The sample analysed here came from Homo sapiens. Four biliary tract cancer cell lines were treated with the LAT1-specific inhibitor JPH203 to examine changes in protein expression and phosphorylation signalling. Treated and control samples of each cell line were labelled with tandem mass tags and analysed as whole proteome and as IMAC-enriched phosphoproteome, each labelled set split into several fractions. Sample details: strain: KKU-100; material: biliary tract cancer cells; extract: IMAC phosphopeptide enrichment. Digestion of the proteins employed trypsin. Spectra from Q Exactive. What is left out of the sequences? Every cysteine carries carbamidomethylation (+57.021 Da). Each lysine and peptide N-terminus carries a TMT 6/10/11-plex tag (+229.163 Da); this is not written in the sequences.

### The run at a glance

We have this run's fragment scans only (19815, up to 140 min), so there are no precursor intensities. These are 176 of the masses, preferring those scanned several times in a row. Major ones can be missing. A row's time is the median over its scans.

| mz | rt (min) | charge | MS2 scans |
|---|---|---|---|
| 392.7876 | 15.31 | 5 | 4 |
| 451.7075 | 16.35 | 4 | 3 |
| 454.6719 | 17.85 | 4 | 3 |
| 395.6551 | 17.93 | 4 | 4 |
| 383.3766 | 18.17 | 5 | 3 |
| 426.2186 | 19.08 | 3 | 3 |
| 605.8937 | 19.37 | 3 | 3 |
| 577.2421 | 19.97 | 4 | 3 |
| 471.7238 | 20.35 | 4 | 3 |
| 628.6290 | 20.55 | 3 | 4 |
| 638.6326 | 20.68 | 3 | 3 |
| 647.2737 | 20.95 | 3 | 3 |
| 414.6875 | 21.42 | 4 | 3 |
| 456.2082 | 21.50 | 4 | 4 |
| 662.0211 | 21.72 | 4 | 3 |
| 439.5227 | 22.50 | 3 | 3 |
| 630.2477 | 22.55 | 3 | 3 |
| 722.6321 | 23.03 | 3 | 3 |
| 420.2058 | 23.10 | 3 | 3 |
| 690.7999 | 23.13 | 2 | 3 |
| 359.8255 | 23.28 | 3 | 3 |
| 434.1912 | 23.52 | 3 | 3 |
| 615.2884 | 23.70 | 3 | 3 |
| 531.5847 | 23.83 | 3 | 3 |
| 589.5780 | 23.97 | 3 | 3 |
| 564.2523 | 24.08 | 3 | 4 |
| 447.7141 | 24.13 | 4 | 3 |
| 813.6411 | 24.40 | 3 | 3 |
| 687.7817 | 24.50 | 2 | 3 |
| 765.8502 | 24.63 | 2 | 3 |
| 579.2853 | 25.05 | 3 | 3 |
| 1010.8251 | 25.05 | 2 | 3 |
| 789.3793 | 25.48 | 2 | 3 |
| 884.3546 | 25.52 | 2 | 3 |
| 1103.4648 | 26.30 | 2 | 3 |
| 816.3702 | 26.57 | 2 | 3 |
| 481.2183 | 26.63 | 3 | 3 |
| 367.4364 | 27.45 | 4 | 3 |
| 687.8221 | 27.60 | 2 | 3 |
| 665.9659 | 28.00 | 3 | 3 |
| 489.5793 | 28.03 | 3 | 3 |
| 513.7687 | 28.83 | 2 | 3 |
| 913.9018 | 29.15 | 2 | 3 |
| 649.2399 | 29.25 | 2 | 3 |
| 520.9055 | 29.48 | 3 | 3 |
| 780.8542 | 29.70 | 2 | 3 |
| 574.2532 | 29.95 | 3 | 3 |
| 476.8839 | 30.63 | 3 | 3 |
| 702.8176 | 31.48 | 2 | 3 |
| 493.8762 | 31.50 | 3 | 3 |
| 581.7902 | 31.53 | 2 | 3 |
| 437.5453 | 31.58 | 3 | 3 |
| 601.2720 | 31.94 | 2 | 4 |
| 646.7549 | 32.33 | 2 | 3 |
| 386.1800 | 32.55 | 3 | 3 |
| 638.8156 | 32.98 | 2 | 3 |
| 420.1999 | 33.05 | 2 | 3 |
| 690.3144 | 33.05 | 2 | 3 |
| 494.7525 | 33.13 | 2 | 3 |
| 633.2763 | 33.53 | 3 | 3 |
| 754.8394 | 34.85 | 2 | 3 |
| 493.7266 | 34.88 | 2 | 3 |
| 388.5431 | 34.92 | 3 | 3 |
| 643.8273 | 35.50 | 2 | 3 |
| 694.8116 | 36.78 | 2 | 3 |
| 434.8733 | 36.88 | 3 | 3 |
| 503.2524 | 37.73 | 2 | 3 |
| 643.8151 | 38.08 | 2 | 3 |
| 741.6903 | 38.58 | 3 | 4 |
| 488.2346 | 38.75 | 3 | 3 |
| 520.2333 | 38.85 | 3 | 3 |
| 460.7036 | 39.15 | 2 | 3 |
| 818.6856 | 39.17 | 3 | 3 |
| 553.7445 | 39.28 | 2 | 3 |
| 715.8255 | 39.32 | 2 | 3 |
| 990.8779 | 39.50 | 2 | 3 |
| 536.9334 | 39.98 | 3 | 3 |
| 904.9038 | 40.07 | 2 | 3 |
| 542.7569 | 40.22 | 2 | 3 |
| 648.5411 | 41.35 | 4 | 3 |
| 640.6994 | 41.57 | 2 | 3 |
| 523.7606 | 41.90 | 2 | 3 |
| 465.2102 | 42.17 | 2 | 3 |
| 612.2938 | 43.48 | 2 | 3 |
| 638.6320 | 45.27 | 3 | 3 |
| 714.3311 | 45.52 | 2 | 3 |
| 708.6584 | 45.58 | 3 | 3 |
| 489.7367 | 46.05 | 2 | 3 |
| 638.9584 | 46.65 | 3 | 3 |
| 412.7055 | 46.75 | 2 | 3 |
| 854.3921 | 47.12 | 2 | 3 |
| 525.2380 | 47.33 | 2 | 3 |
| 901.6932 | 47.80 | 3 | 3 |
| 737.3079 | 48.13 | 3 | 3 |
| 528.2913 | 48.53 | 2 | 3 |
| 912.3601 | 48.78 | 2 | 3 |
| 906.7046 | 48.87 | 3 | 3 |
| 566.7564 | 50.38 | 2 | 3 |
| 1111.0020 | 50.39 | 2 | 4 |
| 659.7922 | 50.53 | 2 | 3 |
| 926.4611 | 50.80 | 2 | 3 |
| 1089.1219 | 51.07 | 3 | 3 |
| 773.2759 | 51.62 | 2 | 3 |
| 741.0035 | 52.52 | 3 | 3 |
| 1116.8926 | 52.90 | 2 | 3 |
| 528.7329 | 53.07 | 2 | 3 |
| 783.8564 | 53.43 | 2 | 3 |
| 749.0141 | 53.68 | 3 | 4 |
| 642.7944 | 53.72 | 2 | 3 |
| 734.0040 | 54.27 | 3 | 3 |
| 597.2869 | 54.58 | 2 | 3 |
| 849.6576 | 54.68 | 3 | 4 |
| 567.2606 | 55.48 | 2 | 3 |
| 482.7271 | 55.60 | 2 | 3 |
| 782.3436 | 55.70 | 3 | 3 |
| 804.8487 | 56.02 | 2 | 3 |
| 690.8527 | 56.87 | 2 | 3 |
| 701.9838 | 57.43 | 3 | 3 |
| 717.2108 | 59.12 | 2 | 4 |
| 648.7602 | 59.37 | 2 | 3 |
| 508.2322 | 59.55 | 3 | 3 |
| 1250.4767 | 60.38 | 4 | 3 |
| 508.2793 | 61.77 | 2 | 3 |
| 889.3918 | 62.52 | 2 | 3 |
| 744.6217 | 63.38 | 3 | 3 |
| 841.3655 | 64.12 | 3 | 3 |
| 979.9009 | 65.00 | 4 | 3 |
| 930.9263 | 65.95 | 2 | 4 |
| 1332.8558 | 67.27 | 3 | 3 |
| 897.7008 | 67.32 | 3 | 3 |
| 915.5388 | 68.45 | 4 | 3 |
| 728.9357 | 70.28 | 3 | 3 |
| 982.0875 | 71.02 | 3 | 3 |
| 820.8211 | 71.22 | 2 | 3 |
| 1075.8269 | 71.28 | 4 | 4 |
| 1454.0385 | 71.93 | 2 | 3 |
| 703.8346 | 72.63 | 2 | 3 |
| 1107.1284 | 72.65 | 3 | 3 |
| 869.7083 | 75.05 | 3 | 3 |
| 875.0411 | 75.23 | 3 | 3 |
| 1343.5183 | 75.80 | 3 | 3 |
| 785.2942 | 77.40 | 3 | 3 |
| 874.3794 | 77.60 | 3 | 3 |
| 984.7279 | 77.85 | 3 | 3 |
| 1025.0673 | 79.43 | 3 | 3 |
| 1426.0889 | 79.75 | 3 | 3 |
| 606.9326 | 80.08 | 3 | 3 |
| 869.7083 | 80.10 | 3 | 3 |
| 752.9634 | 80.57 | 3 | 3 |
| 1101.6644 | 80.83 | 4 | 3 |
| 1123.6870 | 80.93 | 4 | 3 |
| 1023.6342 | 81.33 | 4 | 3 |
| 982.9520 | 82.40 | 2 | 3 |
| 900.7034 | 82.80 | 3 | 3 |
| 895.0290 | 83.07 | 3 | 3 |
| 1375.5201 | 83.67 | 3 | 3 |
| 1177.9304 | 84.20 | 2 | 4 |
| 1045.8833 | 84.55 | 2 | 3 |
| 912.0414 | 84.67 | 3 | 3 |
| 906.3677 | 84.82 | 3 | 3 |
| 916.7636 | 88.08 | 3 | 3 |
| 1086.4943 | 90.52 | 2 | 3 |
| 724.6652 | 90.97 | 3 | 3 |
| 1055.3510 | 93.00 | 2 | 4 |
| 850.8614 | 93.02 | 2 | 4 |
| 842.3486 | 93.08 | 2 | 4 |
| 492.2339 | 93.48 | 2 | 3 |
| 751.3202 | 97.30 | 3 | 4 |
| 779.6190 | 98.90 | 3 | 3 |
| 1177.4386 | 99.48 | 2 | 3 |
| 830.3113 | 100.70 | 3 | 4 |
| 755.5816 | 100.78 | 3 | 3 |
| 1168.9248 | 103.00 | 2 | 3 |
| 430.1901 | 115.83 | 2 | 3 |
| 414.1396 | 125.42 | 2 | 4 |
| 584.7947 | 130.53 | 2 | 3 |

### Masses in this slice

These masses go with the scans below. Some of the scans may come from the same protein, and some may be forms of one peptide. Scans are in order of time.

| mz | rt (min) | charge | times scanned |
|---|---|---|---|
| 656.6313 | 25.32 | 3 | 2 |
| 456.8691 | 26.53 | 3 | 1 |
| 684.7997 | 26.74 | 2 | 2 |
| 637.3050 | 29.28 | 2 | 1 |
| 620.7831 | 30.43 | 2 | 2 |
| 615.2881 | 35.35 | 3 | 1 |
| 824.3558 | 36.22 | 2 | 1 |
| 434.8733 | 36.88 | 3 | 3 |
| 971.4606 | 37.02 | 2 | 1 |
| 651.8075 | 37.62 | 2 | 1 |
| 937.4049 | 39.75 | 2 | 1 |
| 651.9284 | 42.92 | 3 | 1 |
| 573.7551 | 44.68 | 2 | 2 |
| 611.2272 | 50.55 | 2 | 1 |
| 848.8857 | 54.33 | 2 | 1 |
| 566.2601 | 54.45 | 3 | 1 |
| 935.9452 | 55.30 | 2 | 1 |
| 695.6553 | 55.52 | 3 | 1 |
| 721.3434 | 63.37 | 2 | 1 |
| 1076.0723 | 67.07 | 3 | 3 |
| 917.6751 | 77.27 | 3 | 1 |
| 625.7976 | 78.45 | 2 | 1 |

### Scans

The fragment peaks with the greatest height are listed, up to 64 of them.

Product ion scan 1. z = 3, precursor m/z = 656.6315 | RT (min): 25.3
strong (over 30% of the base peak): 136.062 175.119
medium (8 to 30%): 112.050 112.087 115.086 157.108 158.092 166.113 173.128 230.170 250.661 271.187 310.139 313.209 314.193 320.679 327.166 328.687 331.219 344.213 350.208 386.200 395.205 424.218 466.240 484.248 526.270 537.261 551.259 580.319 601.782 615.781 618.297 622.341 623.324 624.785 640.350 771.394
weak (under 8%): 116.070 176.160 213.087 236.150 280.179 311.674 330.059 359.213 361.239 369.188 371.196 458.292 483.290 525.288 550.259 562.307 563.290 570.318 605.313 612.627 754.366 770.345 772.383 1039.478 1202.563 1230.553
Ions assigned:
175.119 y1
331.219 y2
166.113 y2^2+
640.350 y5
320.679 y5^2+
550.259 y10^2+
344.213 b1
250.661 b2^2+
157.108 y1-H2O
158.092 y1-NH3
313.209 y2-H2O
314.193 y2-NH3
525.288 y4-H2O
526.270 y4-NH3
622.341 y5-H2O
623.324 y5-NH3
311.674 y5-H2O^2+
483.290 b2-NH3
570.318 b3-NH3
328.687 b4-H3PO4^2+
771.394 b5-H3PO4
386.200 b5-H3PO4^2+
551.259 b9-H3PO4^2+
1230.553 b10-H3PO4
615.781 b10-H3PO4^2+
770.345 b13-H3PO4^2+
213.087 int(PD)
310.139 int(PPD)
369.188 int(PDR)
466.240 int(PPDR)
112.087 imm(R-NH3)
230.170 tag ion
Rank 1: NRSS(ph)DGGSEEPPDRR
ID confidence: 90%
Alternatives: NRS(ph)SDGGSEEPPDRR, 10%
Positional isomers that this scan does not fully resolve.

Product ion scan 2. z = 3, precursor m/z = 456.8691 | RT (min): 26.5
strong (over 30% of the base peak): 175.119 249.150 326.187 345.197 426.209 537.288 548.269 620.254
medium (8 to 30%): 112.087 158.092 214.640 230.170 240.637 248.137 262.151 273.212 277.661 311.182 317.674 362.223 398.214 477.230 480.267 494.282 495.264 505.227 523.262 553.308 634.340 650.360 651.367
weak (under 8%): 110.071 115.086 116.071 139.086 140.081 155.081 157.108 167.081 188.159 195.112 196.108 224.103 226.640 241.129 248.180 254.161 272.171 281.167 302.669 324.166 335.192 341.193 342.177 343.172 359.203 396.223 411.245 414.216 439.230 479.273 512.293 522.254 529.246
Ions assigned:
175.119 y1
214.640 y3^2+
345.197 b1
505.227 b2
620.254 b3
157.108 y1-H2O
158.092 y1-NH3
411.245 y3-NH3
249.150 y4-H3PO4^2+
277.661 y5-H3PO4^2+
651.367 y6-H3PO4
326.187 y6-H3PO4^2+
477.230 a2
155.081 int(PG)
254.161 int(PR)
112.087 imm(R-NH3)
230.170 tag ion
Rank 1: DCDPGS(ph)PRR
ID confidence: 99%

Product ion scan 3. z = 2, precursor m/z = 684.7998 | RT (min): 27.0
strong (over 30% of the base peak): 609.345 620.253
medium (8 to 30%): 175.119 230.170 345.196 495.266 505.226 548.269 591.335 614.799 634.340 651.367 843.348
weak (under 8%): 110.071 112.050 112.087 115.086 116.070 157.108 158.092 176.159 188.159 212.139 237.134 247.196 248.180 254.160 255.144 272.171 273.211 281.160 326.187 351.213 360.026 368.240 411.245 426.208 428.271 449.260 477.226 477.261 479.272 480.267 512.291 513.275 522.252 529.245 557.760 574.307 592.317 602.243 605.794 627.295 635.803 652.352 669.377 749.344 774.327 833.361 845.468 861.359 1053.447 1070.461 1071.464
Same neutral mass as scan 2, at another charge and at about the same time. The peaks in common include scan 2's b1, b2, b3 and y1.
Ions assigned:
175.119 y1
428.271 y3
749.344 y6
345.196 b1
505.226 b2
620.253 b3
774.327 b5
157.108 y1-H2O
158.092 y1-NH3
411.245 y3-NH3
651.367 y6-H3PO4
326.187 y6-H3PO4^2+
602.243 b3-H2O
843.348 b6-H3PO4
254.160 int(PR)
112.087 imm(R-NH3)
230.170 tag ion
Rank 1: DCDPGS(ph)PRR
ID confidence: 98%

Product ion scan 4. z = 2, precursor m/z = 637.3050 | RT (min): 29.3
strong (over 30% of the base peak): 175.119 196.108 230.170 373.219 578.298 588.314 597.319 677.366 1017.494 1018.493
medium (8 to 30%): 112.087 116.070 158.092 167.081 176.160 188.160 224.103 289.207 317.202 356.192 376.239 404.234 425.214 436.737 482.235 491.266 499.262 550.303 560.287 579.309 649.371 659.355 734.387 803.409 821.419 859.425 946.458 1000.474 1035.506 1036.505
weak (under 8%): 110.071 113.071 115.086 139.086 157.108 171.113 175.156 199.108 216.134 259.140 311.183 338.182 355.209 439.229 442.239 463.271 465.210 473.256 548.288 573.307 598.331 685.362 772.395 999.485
Ions assigned:
175.119 y1
373.219 y3
317.202 b1
404.234 b2
491.266 b3
578.298 b4
677.366 b5
734.387 b6
157.108 y1-H2O
158.092 y1-NH3
259.140 y2-NH3
355.209 y3-H2O
356.192 y3-NH3
442.239 y4-H3PO4
499.262 y5-H3PO4
598.331 y6-H3PO4
685.362 y7-H3PO4
772.395 y8-H3PO4
859.425 y9-H3PO4
473.256 b3-H2O
560.287 b4-H2O
659.355 b5-H2O
803.409 b7-H3PO4
289.207 a1
376.239 a2
463.271 a3
550.303 a4
649.371 a5
588.314 precursor-H3PO4^2+
171.113 int(PT-CO)
199.108 int(PT)
112.087 imm(R-NH3)
230.170 tag ion
Rank 1: SSSSVGS(ph)PTR
ID confidence: 99%

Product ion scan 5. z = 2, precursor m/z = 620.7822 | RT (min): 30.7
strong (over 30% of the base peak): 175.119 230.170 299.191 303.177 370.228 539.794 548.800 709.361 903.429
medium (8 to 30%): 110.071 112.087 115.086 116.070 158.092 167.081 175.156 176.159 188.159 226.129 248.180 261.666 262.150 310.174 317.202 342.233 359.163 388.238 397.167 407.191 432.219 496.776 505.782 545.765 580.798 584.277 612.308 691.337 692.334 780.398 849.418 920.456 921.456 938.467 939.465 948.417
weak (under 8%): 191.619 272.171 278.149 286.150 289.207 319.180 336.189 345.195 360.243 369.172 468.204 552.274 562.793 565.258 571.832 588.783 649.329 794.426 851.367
Ions assigned:
175.119 y1
303.177 y3
432.219 y4
397.167 b1
468.204 b2
565.258 b3
158.092 y1-NH3
286.150 y3-NH3
612.308 y6-CH4SO
709.361 y7-CH4SO
780.398 y8-CH4SO
370.228 b2-H3PO4
369.172 a1
588.783 precursor-CH4SO^2+
112.087 imm(R-NH3)
230.170 tag ion
Rank 1: S(ph)APPM(ox)EGAR
ID confidence: 99%

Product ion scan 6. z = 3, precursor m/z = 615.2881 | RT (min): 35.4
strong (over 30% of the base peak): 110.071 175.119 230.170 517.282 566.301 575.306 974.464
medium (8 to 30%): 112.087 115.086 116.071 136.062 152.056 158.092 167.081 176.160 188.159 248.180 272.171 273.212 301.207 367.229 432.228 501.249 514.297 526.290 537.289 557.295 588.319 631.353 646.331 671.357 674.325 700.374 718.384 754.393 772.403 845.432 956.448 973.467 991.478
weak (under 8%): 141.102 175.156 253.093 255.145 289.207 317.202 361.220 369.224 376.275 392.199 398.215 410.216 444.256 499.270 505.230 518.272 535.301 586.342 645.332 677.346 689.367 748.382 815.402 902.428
Ions assigned:
175.119 y1
537.289 y4
517.282 b3
588.319 b4
772.403 b6
158.092 y1-NH3
677.346 y6-H3PO4
748.382 y7-H3PO4
845.432 y8-H3PO4
499.270 b3-H2O
754.393 b6-H2O
110.071 imm(H)
112.087 imm(R-NH3)
230.170 tag ion
Rank 1: TADAPSEPAAS(ph)PHQR
ID confidence: 98%

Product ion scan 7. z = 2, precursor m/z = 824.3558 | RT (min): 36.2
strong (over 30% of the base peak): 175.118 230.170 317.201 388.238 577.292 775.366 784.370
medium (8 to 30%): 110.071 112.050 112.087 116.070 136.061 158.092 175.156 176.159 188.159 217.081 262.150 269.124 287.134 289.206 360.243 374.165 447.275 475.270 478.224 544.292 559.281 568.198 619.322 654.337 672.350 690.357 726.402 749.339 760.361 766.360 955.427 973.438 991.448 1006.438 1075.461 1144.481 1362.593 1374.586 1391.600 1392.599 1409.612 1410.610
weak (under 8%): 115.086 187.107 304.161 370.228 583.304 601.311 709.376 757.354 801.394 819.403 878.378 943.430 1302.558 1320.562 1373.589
Ions assigned:
175.118 y1
304.161 y2
478.224 y4
577.292 y5
749.339 y7
878.378 y8
1006.438 y10
317.201 b1
388.238 b2
475.270 b3
158.092 y1-NH3
287.134 y2-NH3
374.165 y3-NH3
559.281 y5-H2O
1075.461 y11-H3PO4
370.228 b2-H2O
544.292 b4-H3PO4
601.311 b5-H3PO4
672.350 b6-H3PO4
801.394 b7-H3PO4
973.438 b9-H3PO4
289.206 a1
360.243 a2
447.275 a3
775.366 precursor-H3PO4^2+
187.107 int(VS)
217.081 int(SE)
112.087 imm(R-NH3)
230.170 tag ion
Rank 1: SASS(ph)GAEGDVSSER
ID confidence: 99%

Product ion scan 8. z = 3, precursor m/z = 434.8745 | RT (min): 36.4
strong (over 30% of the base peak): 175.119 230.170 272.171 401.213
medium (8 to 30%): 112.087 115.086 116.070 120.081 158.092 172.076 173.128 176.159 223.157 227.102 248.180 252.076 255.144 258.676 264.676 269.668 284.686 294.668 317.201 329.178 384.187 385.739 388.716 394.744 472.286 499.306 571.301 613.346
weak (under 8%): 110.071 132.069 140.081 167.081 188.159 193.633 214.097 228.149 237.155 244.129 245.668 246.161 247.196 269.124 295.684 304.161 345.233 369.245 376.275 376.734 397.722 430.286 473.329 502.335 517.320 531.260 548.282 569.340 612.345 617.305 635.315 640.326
Ions assigned:
175.119 y1
304.161 y2
401.213 y3
548.282 y4
237.155 b2^2+
294.668 b3^2+
158.092 y1-NH3
384.187 y3-NH3
531.260 y4-NH3
617.305 y5-H3PO4
228.149 b2-H2O^2+
571.301 b3-NH3
329.178 b4-H3PO4^2+
112.087 imm(R-NH3)
120.081 imm(F)
230.170 tag ion
Rank 1: RSDS(ph)FPER
ID confidence: 95%

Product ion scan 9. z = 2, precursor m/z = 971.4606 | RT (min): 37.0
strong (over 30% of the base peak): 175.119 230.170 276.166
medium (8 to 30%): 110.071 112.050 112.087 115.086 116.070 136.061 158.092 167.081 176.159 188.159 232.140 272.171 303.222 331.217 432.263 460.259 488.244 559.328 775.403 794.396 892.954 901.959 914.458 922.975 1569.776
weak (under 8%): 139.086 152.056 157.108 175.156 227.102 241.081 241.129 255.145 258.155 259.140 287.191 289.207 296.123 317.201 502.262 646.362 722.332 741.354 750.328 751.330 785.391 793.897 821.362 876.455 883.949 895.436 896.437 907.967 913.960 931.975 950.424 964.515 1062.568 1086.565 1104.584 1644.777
Ions assigned:
175.119 y1
276.166 y2
488.244 y4
331.217 b1
460.259 b2
559.328 b3
646.362 b4
775.403 b5
876.455 b6
157.108 y1-H2O
158.092 y1-NH3
258.155 y2-H2O
259.140 y2-NH3
741.354 y7-H3PO4
1086.565 b8-NH3
303.222 a1
432.263 a2
112.087 imm(R-NH3)
230.170 tag ion
Rank 1: TEVSETARPSS(ph)PDTR
ID confidence: 75%
Alternatives: TEVSETARPS(ph)SPDTR, 25%
Positional isomers that this scan does not fully resolve.

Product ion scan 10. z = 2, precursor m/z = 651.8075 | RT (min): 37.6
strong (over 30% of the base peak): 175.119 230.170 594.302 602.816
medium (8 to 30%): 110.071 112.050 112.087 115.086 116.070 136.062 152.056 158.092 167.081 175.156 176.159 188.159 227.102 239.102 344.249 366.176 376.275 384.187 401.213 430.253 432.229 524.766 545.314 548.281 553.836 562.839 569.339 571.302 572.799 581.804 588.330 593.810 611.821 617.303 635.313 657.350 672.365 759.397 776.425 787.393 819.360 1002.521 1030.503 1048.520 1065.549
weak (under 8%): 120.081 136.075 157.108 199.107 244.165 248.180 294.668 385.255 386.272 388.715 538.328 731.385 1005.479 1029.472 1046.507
The same neutral mass as scan 8, at another charge. The peaks in common include scan 8's y1, y3 and y4.
Ions assigned:
175.119 y1
401.213 y3
548.281 y4
386.272 b1
588.330 b3
157.108 y1-H2O
158.092 y1-NH3
384.187 y3-NH3
617.303 y5-H3PO4
819.360 y7-H3PO4
571.302 b3-NH3
657.350 b4-H3PO4
602.816 precursor-H3PO4^2+
112.087 imm(R-NH3)
120.081 imm(F)
230.170 tag ion
Rank 1: RSDS(ph)FPER
ID confidence: 99%

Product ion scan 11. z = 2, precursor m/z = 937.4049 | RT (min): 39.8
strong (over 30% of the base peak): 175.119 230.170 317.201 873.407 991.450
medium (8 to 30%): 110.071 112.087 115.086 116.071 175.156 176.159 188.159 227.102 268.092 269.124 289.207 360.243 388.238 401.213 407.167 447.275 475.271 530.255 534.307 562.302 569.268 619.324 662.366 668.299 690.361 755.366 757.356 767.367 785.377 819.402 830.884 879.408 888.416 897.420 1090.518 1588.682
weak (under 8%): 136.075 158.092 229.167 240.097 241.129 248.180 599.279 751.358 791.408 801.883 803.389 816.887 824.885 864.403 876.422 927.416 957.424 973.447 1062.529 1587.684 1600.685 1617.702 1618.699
Against scan 7, the neutral mass is about 226.10 Da heavier. Shared peaks include scan 7's b1, b2 and b3. Moved by the same mass: that scan's y1 to 401.213 (y3 here), y2 to 530.255 (y4 here).
Ions assigned:
116.071 y1
401.213 y3
530.255 y4
317.201 b1
388.238 b2
475.271 b3
562.302 b4
619.324 b5
690.361 b6
819.402 b7
876.422 b8
991.450 b9
1090.518 b10
227.102 y2-H2O
599.279 y5-H3PO4
785.377 y7-H3PO4
957.424 y9-H3PO4
973.447 b9-H2O
830.884 b15-H3PO4^2+
289.207 a1
360.243 a2
447.275 a3
534.307 a4
662.366 a6
791.408 a7
1062.529 a10
888.416 precursor-H3PO4^2+
112.087 imm(R-NH3)
230.170 tag ion
Rank 1: SASSGAEGDVSS(ph)EREP
ID confidence: 90%
Alternatives: SASSGAEGDVS(ph)SEREP, 5%
Positional isomers that this scan does not fully resolve.

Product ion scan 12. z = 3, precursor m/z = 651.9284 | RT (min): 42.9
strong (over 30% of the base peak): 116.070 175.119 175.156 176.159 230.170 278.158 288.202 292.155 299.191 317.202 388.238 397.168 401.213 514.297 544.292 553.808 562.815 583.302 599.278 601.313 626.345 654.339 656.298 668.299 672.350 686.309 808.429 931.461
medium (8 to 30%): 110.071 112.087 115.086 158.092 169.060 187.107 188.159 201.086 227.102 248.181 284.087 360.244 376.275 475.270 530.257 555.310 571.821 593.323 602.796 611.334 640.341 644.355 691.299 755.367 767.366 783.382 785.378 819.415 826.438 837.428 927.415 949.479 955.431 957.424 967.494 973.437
Compared with scan 11, the neutral mass is about 79.97 Da heavier. The peaks in common include that scan's b1, b2, b3, y1, y3 and y4.
Ions assigned:
116.070 y1
401.213 y3
530.257 y4
317.202 b1
388.238 b2
475.270 b3
227.102 y2-H2O
599.278 y5-H3PO4
686.309 y6-H3PO4
785.378 y7-H3PO4
957.424 y9-H3PO4
544.292 b4-H3PO4
601.313 b5-H3PO4
672.350 b6-H3PO4
973.437 b9-H3PO4
360.244 a2
112.087 imm(R-NH3)
230.170 tag ion
Rank 1: SASS(ph)GAEGDVSS(ph)EREP
ID confidence: 85%
Alternatives: SASS(ph)GAEGDVS(ph)SEREP, 10%
Positional isomers that this scan does not fully resolve.

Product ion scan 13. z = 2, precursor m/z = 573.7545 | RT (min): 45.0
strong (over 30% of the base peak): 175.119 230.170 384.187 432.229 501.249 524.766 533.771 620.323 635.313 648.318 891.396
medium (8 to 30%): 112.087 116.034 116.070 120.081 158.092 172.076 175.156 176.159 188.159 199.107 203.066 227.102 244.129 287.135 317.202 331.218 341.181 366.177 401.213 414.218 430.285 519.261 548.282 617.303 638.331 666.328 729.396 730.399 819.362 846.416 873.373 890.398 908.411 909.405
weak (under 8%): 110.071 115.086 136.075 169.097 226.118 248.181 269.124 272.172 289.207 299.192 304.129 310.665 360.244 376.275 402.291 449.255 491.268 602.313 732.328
Compared with scan 10, the neutral mass is about 156.11 Da lighter. Recurring here: scan 10's y1, y3 and y4. Moved by the same mass: scan 10's b3 to 432.229 (b2 here).
Ions assigned:
175.119 y1
401.213 y3
548.282 y4
317.202 b1
432.229 b2
158.092 y1-NH3
287.135 y2-NH3
384.187 y3-NH3
617.303 y5-H3PO4
732.328 y6-H3PO4
414.218 b2-H2O
501.249 b3-H3PO4
648.318 b4-H3PO4
289.207 a1
524.766 precursor-H3PO4^2+
112.087 imm(R-NH3)
120.081 imm(F)
230.170 tag ion
Rank 1: SDS(ph)FPER
ID confidence: 98%

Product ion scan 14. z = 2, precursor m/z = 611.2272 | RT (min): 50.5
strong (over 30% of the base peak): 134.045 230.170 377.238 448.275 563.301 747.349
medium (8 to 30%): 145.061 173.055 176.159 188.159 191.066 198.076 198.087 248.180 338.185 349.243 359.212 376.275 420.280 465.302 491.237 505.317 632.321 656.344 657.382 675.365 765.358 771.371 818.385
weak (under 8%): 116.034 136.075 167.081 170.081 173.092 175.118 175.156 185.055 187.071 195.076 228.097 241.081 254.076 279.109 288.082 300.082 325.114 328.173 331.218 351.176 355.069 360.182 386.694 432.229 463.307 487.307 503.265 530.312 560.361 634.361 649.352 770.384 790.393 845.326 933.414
Ions assigned:
134.045 y1
191.066 y2
377.238 b1
448.275 b2
563.301 b3
845.326 b5
116.034 y1-H2O
173.055 y2-H2O
288.082 y3-H2O
632.321 b4-H3PO4
747.349 b5-H3PO4
818.385 b6-H3PO4
933.414 b7-H3PO4
349.243 a1
420.280 a2
187.071 int(AD)
230.170 tag ion
Rank 1: FADS(ph)DADGD
ID confidence: 99%

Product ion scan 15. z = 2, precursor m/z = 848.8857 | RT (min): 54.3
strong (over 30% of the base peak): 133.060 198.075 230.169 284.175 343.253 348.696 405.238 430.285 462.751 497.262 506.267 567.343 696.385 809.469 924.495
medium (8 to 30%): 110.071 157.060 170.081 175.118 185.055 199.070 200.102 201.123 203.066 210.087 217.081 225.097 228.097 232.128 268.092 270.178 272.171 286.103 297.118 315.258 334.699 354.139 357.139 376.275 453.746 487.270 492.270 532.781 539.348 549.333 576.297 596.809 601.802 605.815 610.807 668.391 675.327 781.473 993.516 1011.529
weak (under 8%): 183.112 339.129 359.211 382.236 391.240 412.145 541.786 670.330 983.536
Ions assigned:
133.060 y1
232.128 y2
343.253 b1
430.285 b2
567.343 b3
696.385 b4
809.469 b5
924.495 b6
462.751 b6^2+
1011.529 b7
506.267 b7^2+
541.786 b8^2+
549.333 b3-H2O
453.746 b6-H2O^2+
993.516 b7-H2O
497.262 b7-H2O^2+
532.781 b8-H2O^2+
576.297 b9-H3PO4^2+
315.258 a1
539.348 a3
668.391 a4
781.473 a5
983.536 a7
185.055 int(DS-H2O)
199.070 int(SE-H2O)
203.066 int(DS)
217.081 int(SE)
225.097 int(SH)
354.139 int(SHE)
110.071 imm(H)
230.169 tag ion
Rank 1: ISHELDSAS(ph)SEVN
ID confidence: 90%
Alternatives: ISHELDSASS(ph)EVN, 5%
Positional isomers that this scan does not fully resolve.

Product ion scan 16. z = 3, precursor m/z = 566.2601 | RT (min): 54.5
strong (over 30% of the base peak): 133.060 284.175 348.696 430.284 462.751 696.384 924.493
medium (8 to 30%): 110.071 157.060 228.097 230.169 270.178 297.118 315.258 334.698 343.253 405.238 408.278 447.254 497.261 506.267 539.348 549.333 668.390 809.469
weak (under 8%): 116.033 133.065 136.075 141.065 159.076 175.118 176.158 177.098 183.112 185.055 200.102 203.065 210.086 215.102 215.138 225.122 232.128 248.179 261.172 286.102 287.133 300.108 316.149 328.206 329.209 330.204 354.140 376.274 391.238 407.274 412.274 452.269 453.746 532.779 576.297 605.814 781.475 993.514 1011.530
Same neutral mass as scan 15, in a different charge state and at about the same time. Recurring here: that scan's b4, b5, b6, b6^2+, b7, b7^2+, y1 and y2.
Ions assigned:
133.060 y1
232.128 y2
343.253 b1
430.284 b2
284.175 b3^2+
696.384 b4
348.696 b4^2+
809.469 b5
405.238 b5^2+
924.493 b6
462.751 b6^2+
1011.530 b7
506.267 b7^2+
116.033 y1-NH3
215.102 y2-NH3
412.274 b2-H2O
549.333 b3-H2O
453.746 b6-H2O^2+
993.514 b7-H2O
497.261 b7-H2O^2+
532.779 b8-H2O^2+
576.297 b9-H3PO4^2+
315.258 a1
539.348 a3
668.390 a4
781.475 a5
141.065 int(SA-H2O)
159.076 int(SA)
185.055 int(DS-H2O)
203.065 int(DS)
316.149 int(LDS)
354.140 int(SHE)
110.071 imm(H)
230.169 tag ion
Rank 1: ISHELDSAS(ph)SEVN
ID confidence: 50%
Alternatives: ISHELDS(ph)ASSEVN, 40%; ISHELDSASS(ph)EVN, 10%
Positional isomers that this scan does not fully resolve.

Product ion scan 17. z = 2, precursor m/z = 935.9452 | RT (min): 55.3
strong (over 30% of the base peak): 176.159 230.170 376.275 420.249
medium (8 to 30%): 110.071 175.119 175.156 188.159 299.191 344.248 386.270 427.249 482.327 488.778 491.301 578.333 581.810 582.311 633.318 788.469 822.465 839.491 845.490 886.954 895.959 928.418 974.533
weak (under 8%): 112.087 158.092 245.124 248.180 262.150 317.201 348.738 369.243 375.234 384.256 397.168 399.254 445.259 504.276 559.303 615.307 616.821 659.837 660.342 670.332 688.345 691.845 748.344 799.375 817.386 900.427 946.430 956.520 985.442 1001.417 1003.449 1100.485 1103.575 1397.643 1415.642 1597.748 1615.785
Ions assigned:
376.275 y1
491.301 y2
578.333 y3
788.469 y5
845.490 y6
974.533 y7
1103.575 y8
397.168 b1
956.520 y7-H2O
427.249 b2-H3PO4
670.332 b5-H3PO4
799.375 b6-H3PO4
928.418 b7-H3PO4
985.442 b8-H3PO4
1397.643 b12-H3PO4
886.954 precursor-H3PO4^2+
230.170 tag ion
Rank 1: S(ph)QGGEEEGPLSDK
ID confidence: 99%

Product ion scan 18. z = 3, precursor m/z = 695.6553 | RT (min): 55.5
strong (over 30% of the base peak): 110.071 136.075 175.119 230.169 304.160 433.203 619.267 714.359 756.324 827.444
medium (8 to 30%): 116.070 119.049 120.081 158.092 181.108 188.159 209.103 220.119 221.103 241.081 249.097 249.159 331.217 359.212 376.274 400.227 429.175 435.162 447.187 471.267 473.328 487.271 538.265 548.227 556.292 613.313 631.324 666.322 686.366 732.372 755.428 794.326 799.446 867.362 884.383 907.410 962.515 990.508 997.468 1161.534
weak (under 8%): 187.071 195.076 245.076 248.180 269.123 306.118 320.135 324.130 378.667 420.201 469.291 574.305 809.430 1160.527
Ions assigned:
175.119 y1
304.160 y2
433.203 y3
548.227 y4
619.267 y5
756.324 y6
378.667 y6^2+
884.383 y7
997.468 y8
1160.527 y9
359.212 b1
487.271 b2
574.305 b3
631.324 b4
158.092 y1-NH3
867.362 y7-NH3
556.292 b3-H2O
613.313 b4-H2O
714.359 b5-H3PO4
794.326 b5-H2O
827.444 b6-H3PO4
907.410 b6-H2O
990.508 b7-H3PO4
331.217 a1
181.108 int(HA-CO)
187.071 int(AD)
209.103 int(HA)
245.076 int(DE)
324.130 int(HAD)
110.071 imm(H)
136.075 imm(Y)
230.169 tag ion
1161.534 y9 iso1
Rank 1: EQSGT(ph)IYLQHADEER
ID confidence: 85%
Alternatives: EQS(ph)GTIYLQHADEER, 10%
Positional isomers that this scan does not fully resolve.

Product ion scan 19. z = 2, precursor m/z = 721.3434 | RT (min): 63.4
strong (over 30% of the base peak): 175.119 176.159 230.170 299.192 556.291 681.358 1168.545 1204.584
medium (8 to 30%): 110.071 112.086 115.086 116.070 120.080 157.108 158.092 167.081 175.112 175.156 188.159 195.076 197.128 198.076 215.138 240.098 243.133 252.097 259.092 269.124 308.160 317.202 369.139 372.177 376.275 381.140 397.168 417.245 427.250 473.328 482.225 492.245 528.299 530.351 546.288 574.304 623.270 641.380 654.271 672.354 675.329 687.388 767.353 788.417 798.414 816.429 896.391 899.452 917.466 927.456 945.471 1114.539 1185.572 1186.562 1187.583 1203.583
Ions assigned:
175.119 y1
417.245 y3
546.288 y4
675.329 y5
788.417 y6
917.466 y7
397.168 b1
654.271 b3
767.353 b4
896.391 b5
157.108 y1-H2O
158.092 y1-NH3
899.452 y7-H2O
427.250 b2-H3PO4
556.291 b3-H3PO4
798.414 b5-H3PO4
927.456 b6-H3PO4
672.354 precursor-H3PO4^2+
372.177 int(EIE)
112.086 imm(R-NH3)
230.170 tag ion
Rank 1: S(ph)QEIEELER
ID confidence: 99%

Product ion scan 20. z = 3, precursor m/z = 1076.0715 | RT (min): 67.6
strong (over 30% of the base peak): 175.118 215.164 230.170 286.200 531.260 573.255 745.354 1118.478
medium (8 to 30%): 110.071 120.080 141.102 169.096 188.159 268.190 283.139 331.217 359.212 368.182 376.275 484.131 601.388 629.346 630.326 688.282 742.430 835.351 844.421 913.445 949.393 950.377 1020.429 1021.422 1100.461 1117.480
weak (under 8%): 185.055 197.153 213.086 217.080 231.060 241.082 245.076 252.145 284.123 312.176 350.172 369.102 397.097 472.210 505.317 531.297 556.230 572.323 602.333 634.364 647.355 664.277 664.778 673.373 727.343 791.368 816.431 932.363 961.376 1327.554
Ions assigned:
175.118 y1
312.176 y2
472.210 y3
573.255 y4
688.282 y5
835.351 y6
949.393 y7
1020.429 y8
1117.480 y9
359.212 b1
531.260 b3
630.326 b4
745.354 b5
844.421 b6
556.230 y4-NH3
932.363 y7-NH3
1100.461 y9-NH3
727.343 b5-H2O
913.445 b7-H3PO4
331.217 a1
602.333 a4
816.431 a6
141.102 int(PA-CO)
169.096 int(PA)
217.080 int(DT)
231.060 int(DD)
245.076 int(DE)
283.139 int(PAN)
110.071 imm(H)
120.080 imm(F)
230.170 tag ion
1118.478 y9 iso1
Rank 1: EGDVDVS(ph)DS(ph)DDEDDNLPANFDTCHR
ID confidence: 99%

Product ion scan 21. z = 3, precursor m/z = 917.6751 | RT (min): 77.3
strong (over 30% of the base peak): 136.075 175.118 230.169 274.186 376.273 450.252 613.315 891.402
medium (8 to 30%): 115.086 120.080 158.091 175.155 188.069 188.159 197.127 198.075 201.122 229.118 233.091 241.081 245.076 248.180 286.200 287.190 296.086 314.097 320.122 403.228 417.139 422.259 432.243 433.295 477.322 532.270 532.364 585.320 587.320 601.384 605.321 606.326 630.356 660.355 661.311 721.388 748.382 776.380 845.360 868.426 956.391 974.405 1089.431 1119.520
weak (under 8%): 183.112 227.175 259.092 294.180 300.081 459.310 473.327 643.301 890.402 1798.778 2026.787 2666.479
Ions assigned:
175.118 y1
274.186 y2
403.228 y3
532.270 y4
661.311 y5
287.190 b1
450.252 b2
613.315 b3
776.380 b4
891.402 b5
1119.520 b7
158.091 y1-NH3
643.301 y5-H2O
845.360 y7-H3PO4
974.405 y8-H3PO4
1089.431 y9-H3PO4
432.243 b2-H2O
422.259 a2
585.320 a3
748.382 a4
201.122 int(DL-CO)
229.118 int(DL)
241.081 int(EE-H2O)
245.076 int(DE)
259.092 int(EE)
136.075 imm(Y)
230.169 tag ion
Rank 1: GYYYDLDDS(ph)YDES(ph)DEEEVR
ID confidence: 80%
Alternatives: GYYYDLDDSY(ph)DES(ph)DEEEVR, 20%
Positional isomers that this scan does not fully resolve.

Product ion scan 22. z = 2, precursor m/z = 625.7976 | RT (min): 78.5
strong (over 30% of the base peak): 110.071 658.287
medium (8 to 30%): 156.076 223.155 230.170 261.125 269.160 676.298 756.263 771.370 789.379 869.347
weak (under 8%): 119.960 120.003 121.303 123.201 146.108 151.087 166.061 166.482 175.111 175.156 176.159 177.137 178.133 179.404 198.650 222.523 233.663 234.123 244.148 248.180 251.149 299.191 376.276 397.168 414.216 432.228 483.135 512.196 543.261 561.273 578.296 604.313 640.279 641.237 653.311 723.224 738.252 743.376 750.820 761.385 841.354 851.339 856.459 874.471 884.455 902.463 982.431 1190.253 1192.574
Ions assigned:
269.160 y2
397.168 b1
512.196 b2
641.237 b3
756.263 b4
869.347 b5
982.431 b6
251.149 y2-H2O
414.216 b2-H3PO4
543.261 b3-H3PO4
658.287 b4-H3PO4
738.252 b4-H2O
771.370 b5-H3PO4
851.339 b5-H2O
884.455 b6-H3PO4
841.354 a5
110.071 imm(H)
230.170 tag ion
Rank 1: S(ph)DEDLLHI
ID confidence: 99%

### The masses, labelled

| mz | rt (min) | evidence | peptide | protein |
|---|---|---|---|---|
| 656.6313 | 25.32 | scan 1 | NRSS(ph)DGGSEEPPDRR (site uncertain) | TANC2 |
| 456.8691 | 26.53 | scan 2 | DCDPGS(ph)PRR | HDLBP |
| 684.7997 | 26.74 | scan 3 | DCDPGS(ph)PRR | HDLBP |
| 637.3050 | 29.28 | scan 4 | SSSSVGS(ph)PTR | TANC2 |
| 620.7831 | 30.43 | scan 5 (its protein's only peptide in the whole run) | S(ph)APPM(ox)EGAR | PTOV1 (rests on one peptide) |
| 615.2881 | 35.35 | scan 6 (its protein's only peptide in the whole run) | TADAPSEPAAS(ph)PHQR | FAM171A1 (rests on one peptide) |
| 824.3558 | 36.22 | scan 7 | SASS(ph)GAEGDVSSER | DTD1 |
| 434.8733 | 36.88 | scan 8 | RSDS(ph)FPER | NELFE |
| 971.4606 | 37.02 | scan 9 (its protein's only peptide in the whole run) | TEVSETARPSS(ph)PDTR (site uncertain) | ZBED4 (rests on one peptide) |
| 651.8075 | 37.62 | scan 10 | RSDS(ph)FPER | NELFE |
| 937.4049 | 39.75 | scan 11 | SASSGAEGDVSS(ph)EREP (site uncertain) | DTD1 |
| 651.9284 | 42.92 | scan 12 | SASS(ph)GAEGDVSS(ph)EREP (site uncertain) | DTD1 |
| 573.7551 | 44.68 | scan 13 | SDS(ph)FPER | NELFE |
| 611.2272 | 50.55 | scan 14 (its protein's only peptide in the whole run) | FADS(ph)DADGD | SEMA4D (rests on one peptide) |
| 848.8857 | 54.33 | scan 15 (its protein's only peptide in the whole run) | ISHELDSAS(ph)SEVN (site uncertain) | SPP1 (rests on one peptide) |
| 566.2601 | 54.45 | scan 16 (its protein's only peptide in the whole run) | ISHELDSAS(ph)SEVN (site uncertain) | SPP1 (rests on one peptide) |
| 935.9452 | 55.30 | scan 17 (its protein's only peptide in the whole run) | S(ph)QGGEEEGPLSDK | MAF1 (rests on one peptide) |
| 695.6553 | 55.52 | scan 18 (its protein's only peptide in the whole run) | EQSGT(ph)IYLQHADEER (site uncertain) | NUP62 (rests on one peptide) |
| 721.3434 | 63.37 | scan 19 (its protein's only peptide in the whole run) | S(ph)QEIEELER | CTIF (rests on one peptide) |
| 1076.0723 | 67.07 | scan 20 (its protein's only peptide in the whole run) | EGDVDVS(ph)DS(ph)DDEDDNLPANFDTCHR | RRN3 (rests on one peptide) |
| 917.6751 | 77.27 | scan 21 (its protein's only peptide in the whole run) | GYYYDLDDS(ph)YDES(ph)DEEEVR (site uncertain) | GSE1 (rests on one peptide) |
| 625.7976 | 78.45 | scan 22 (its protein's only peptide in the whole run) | S(ph)DEDLLHI | IGF2R (rests on one peptide) |

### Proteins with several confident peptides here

- Scans 1 and 4: 2 peptides of Protein TANC2 (TANC2, Q9HCD6). These scans cover residues 19-33 and 1470-1479 of its 1990 residues.
- Scans 7, 11 and 12: 2 peptides of D-aminoacyl-tRNA deacylase 1 (DTD1, Q8TEA8). These scans cover residues 194-209 of its 209 residues.
- Scans 8, 10 and 13: 2 peptides of Negative elongation factor E (NELFE, P18615). These scans cover residues 248-255 of its 380 residues.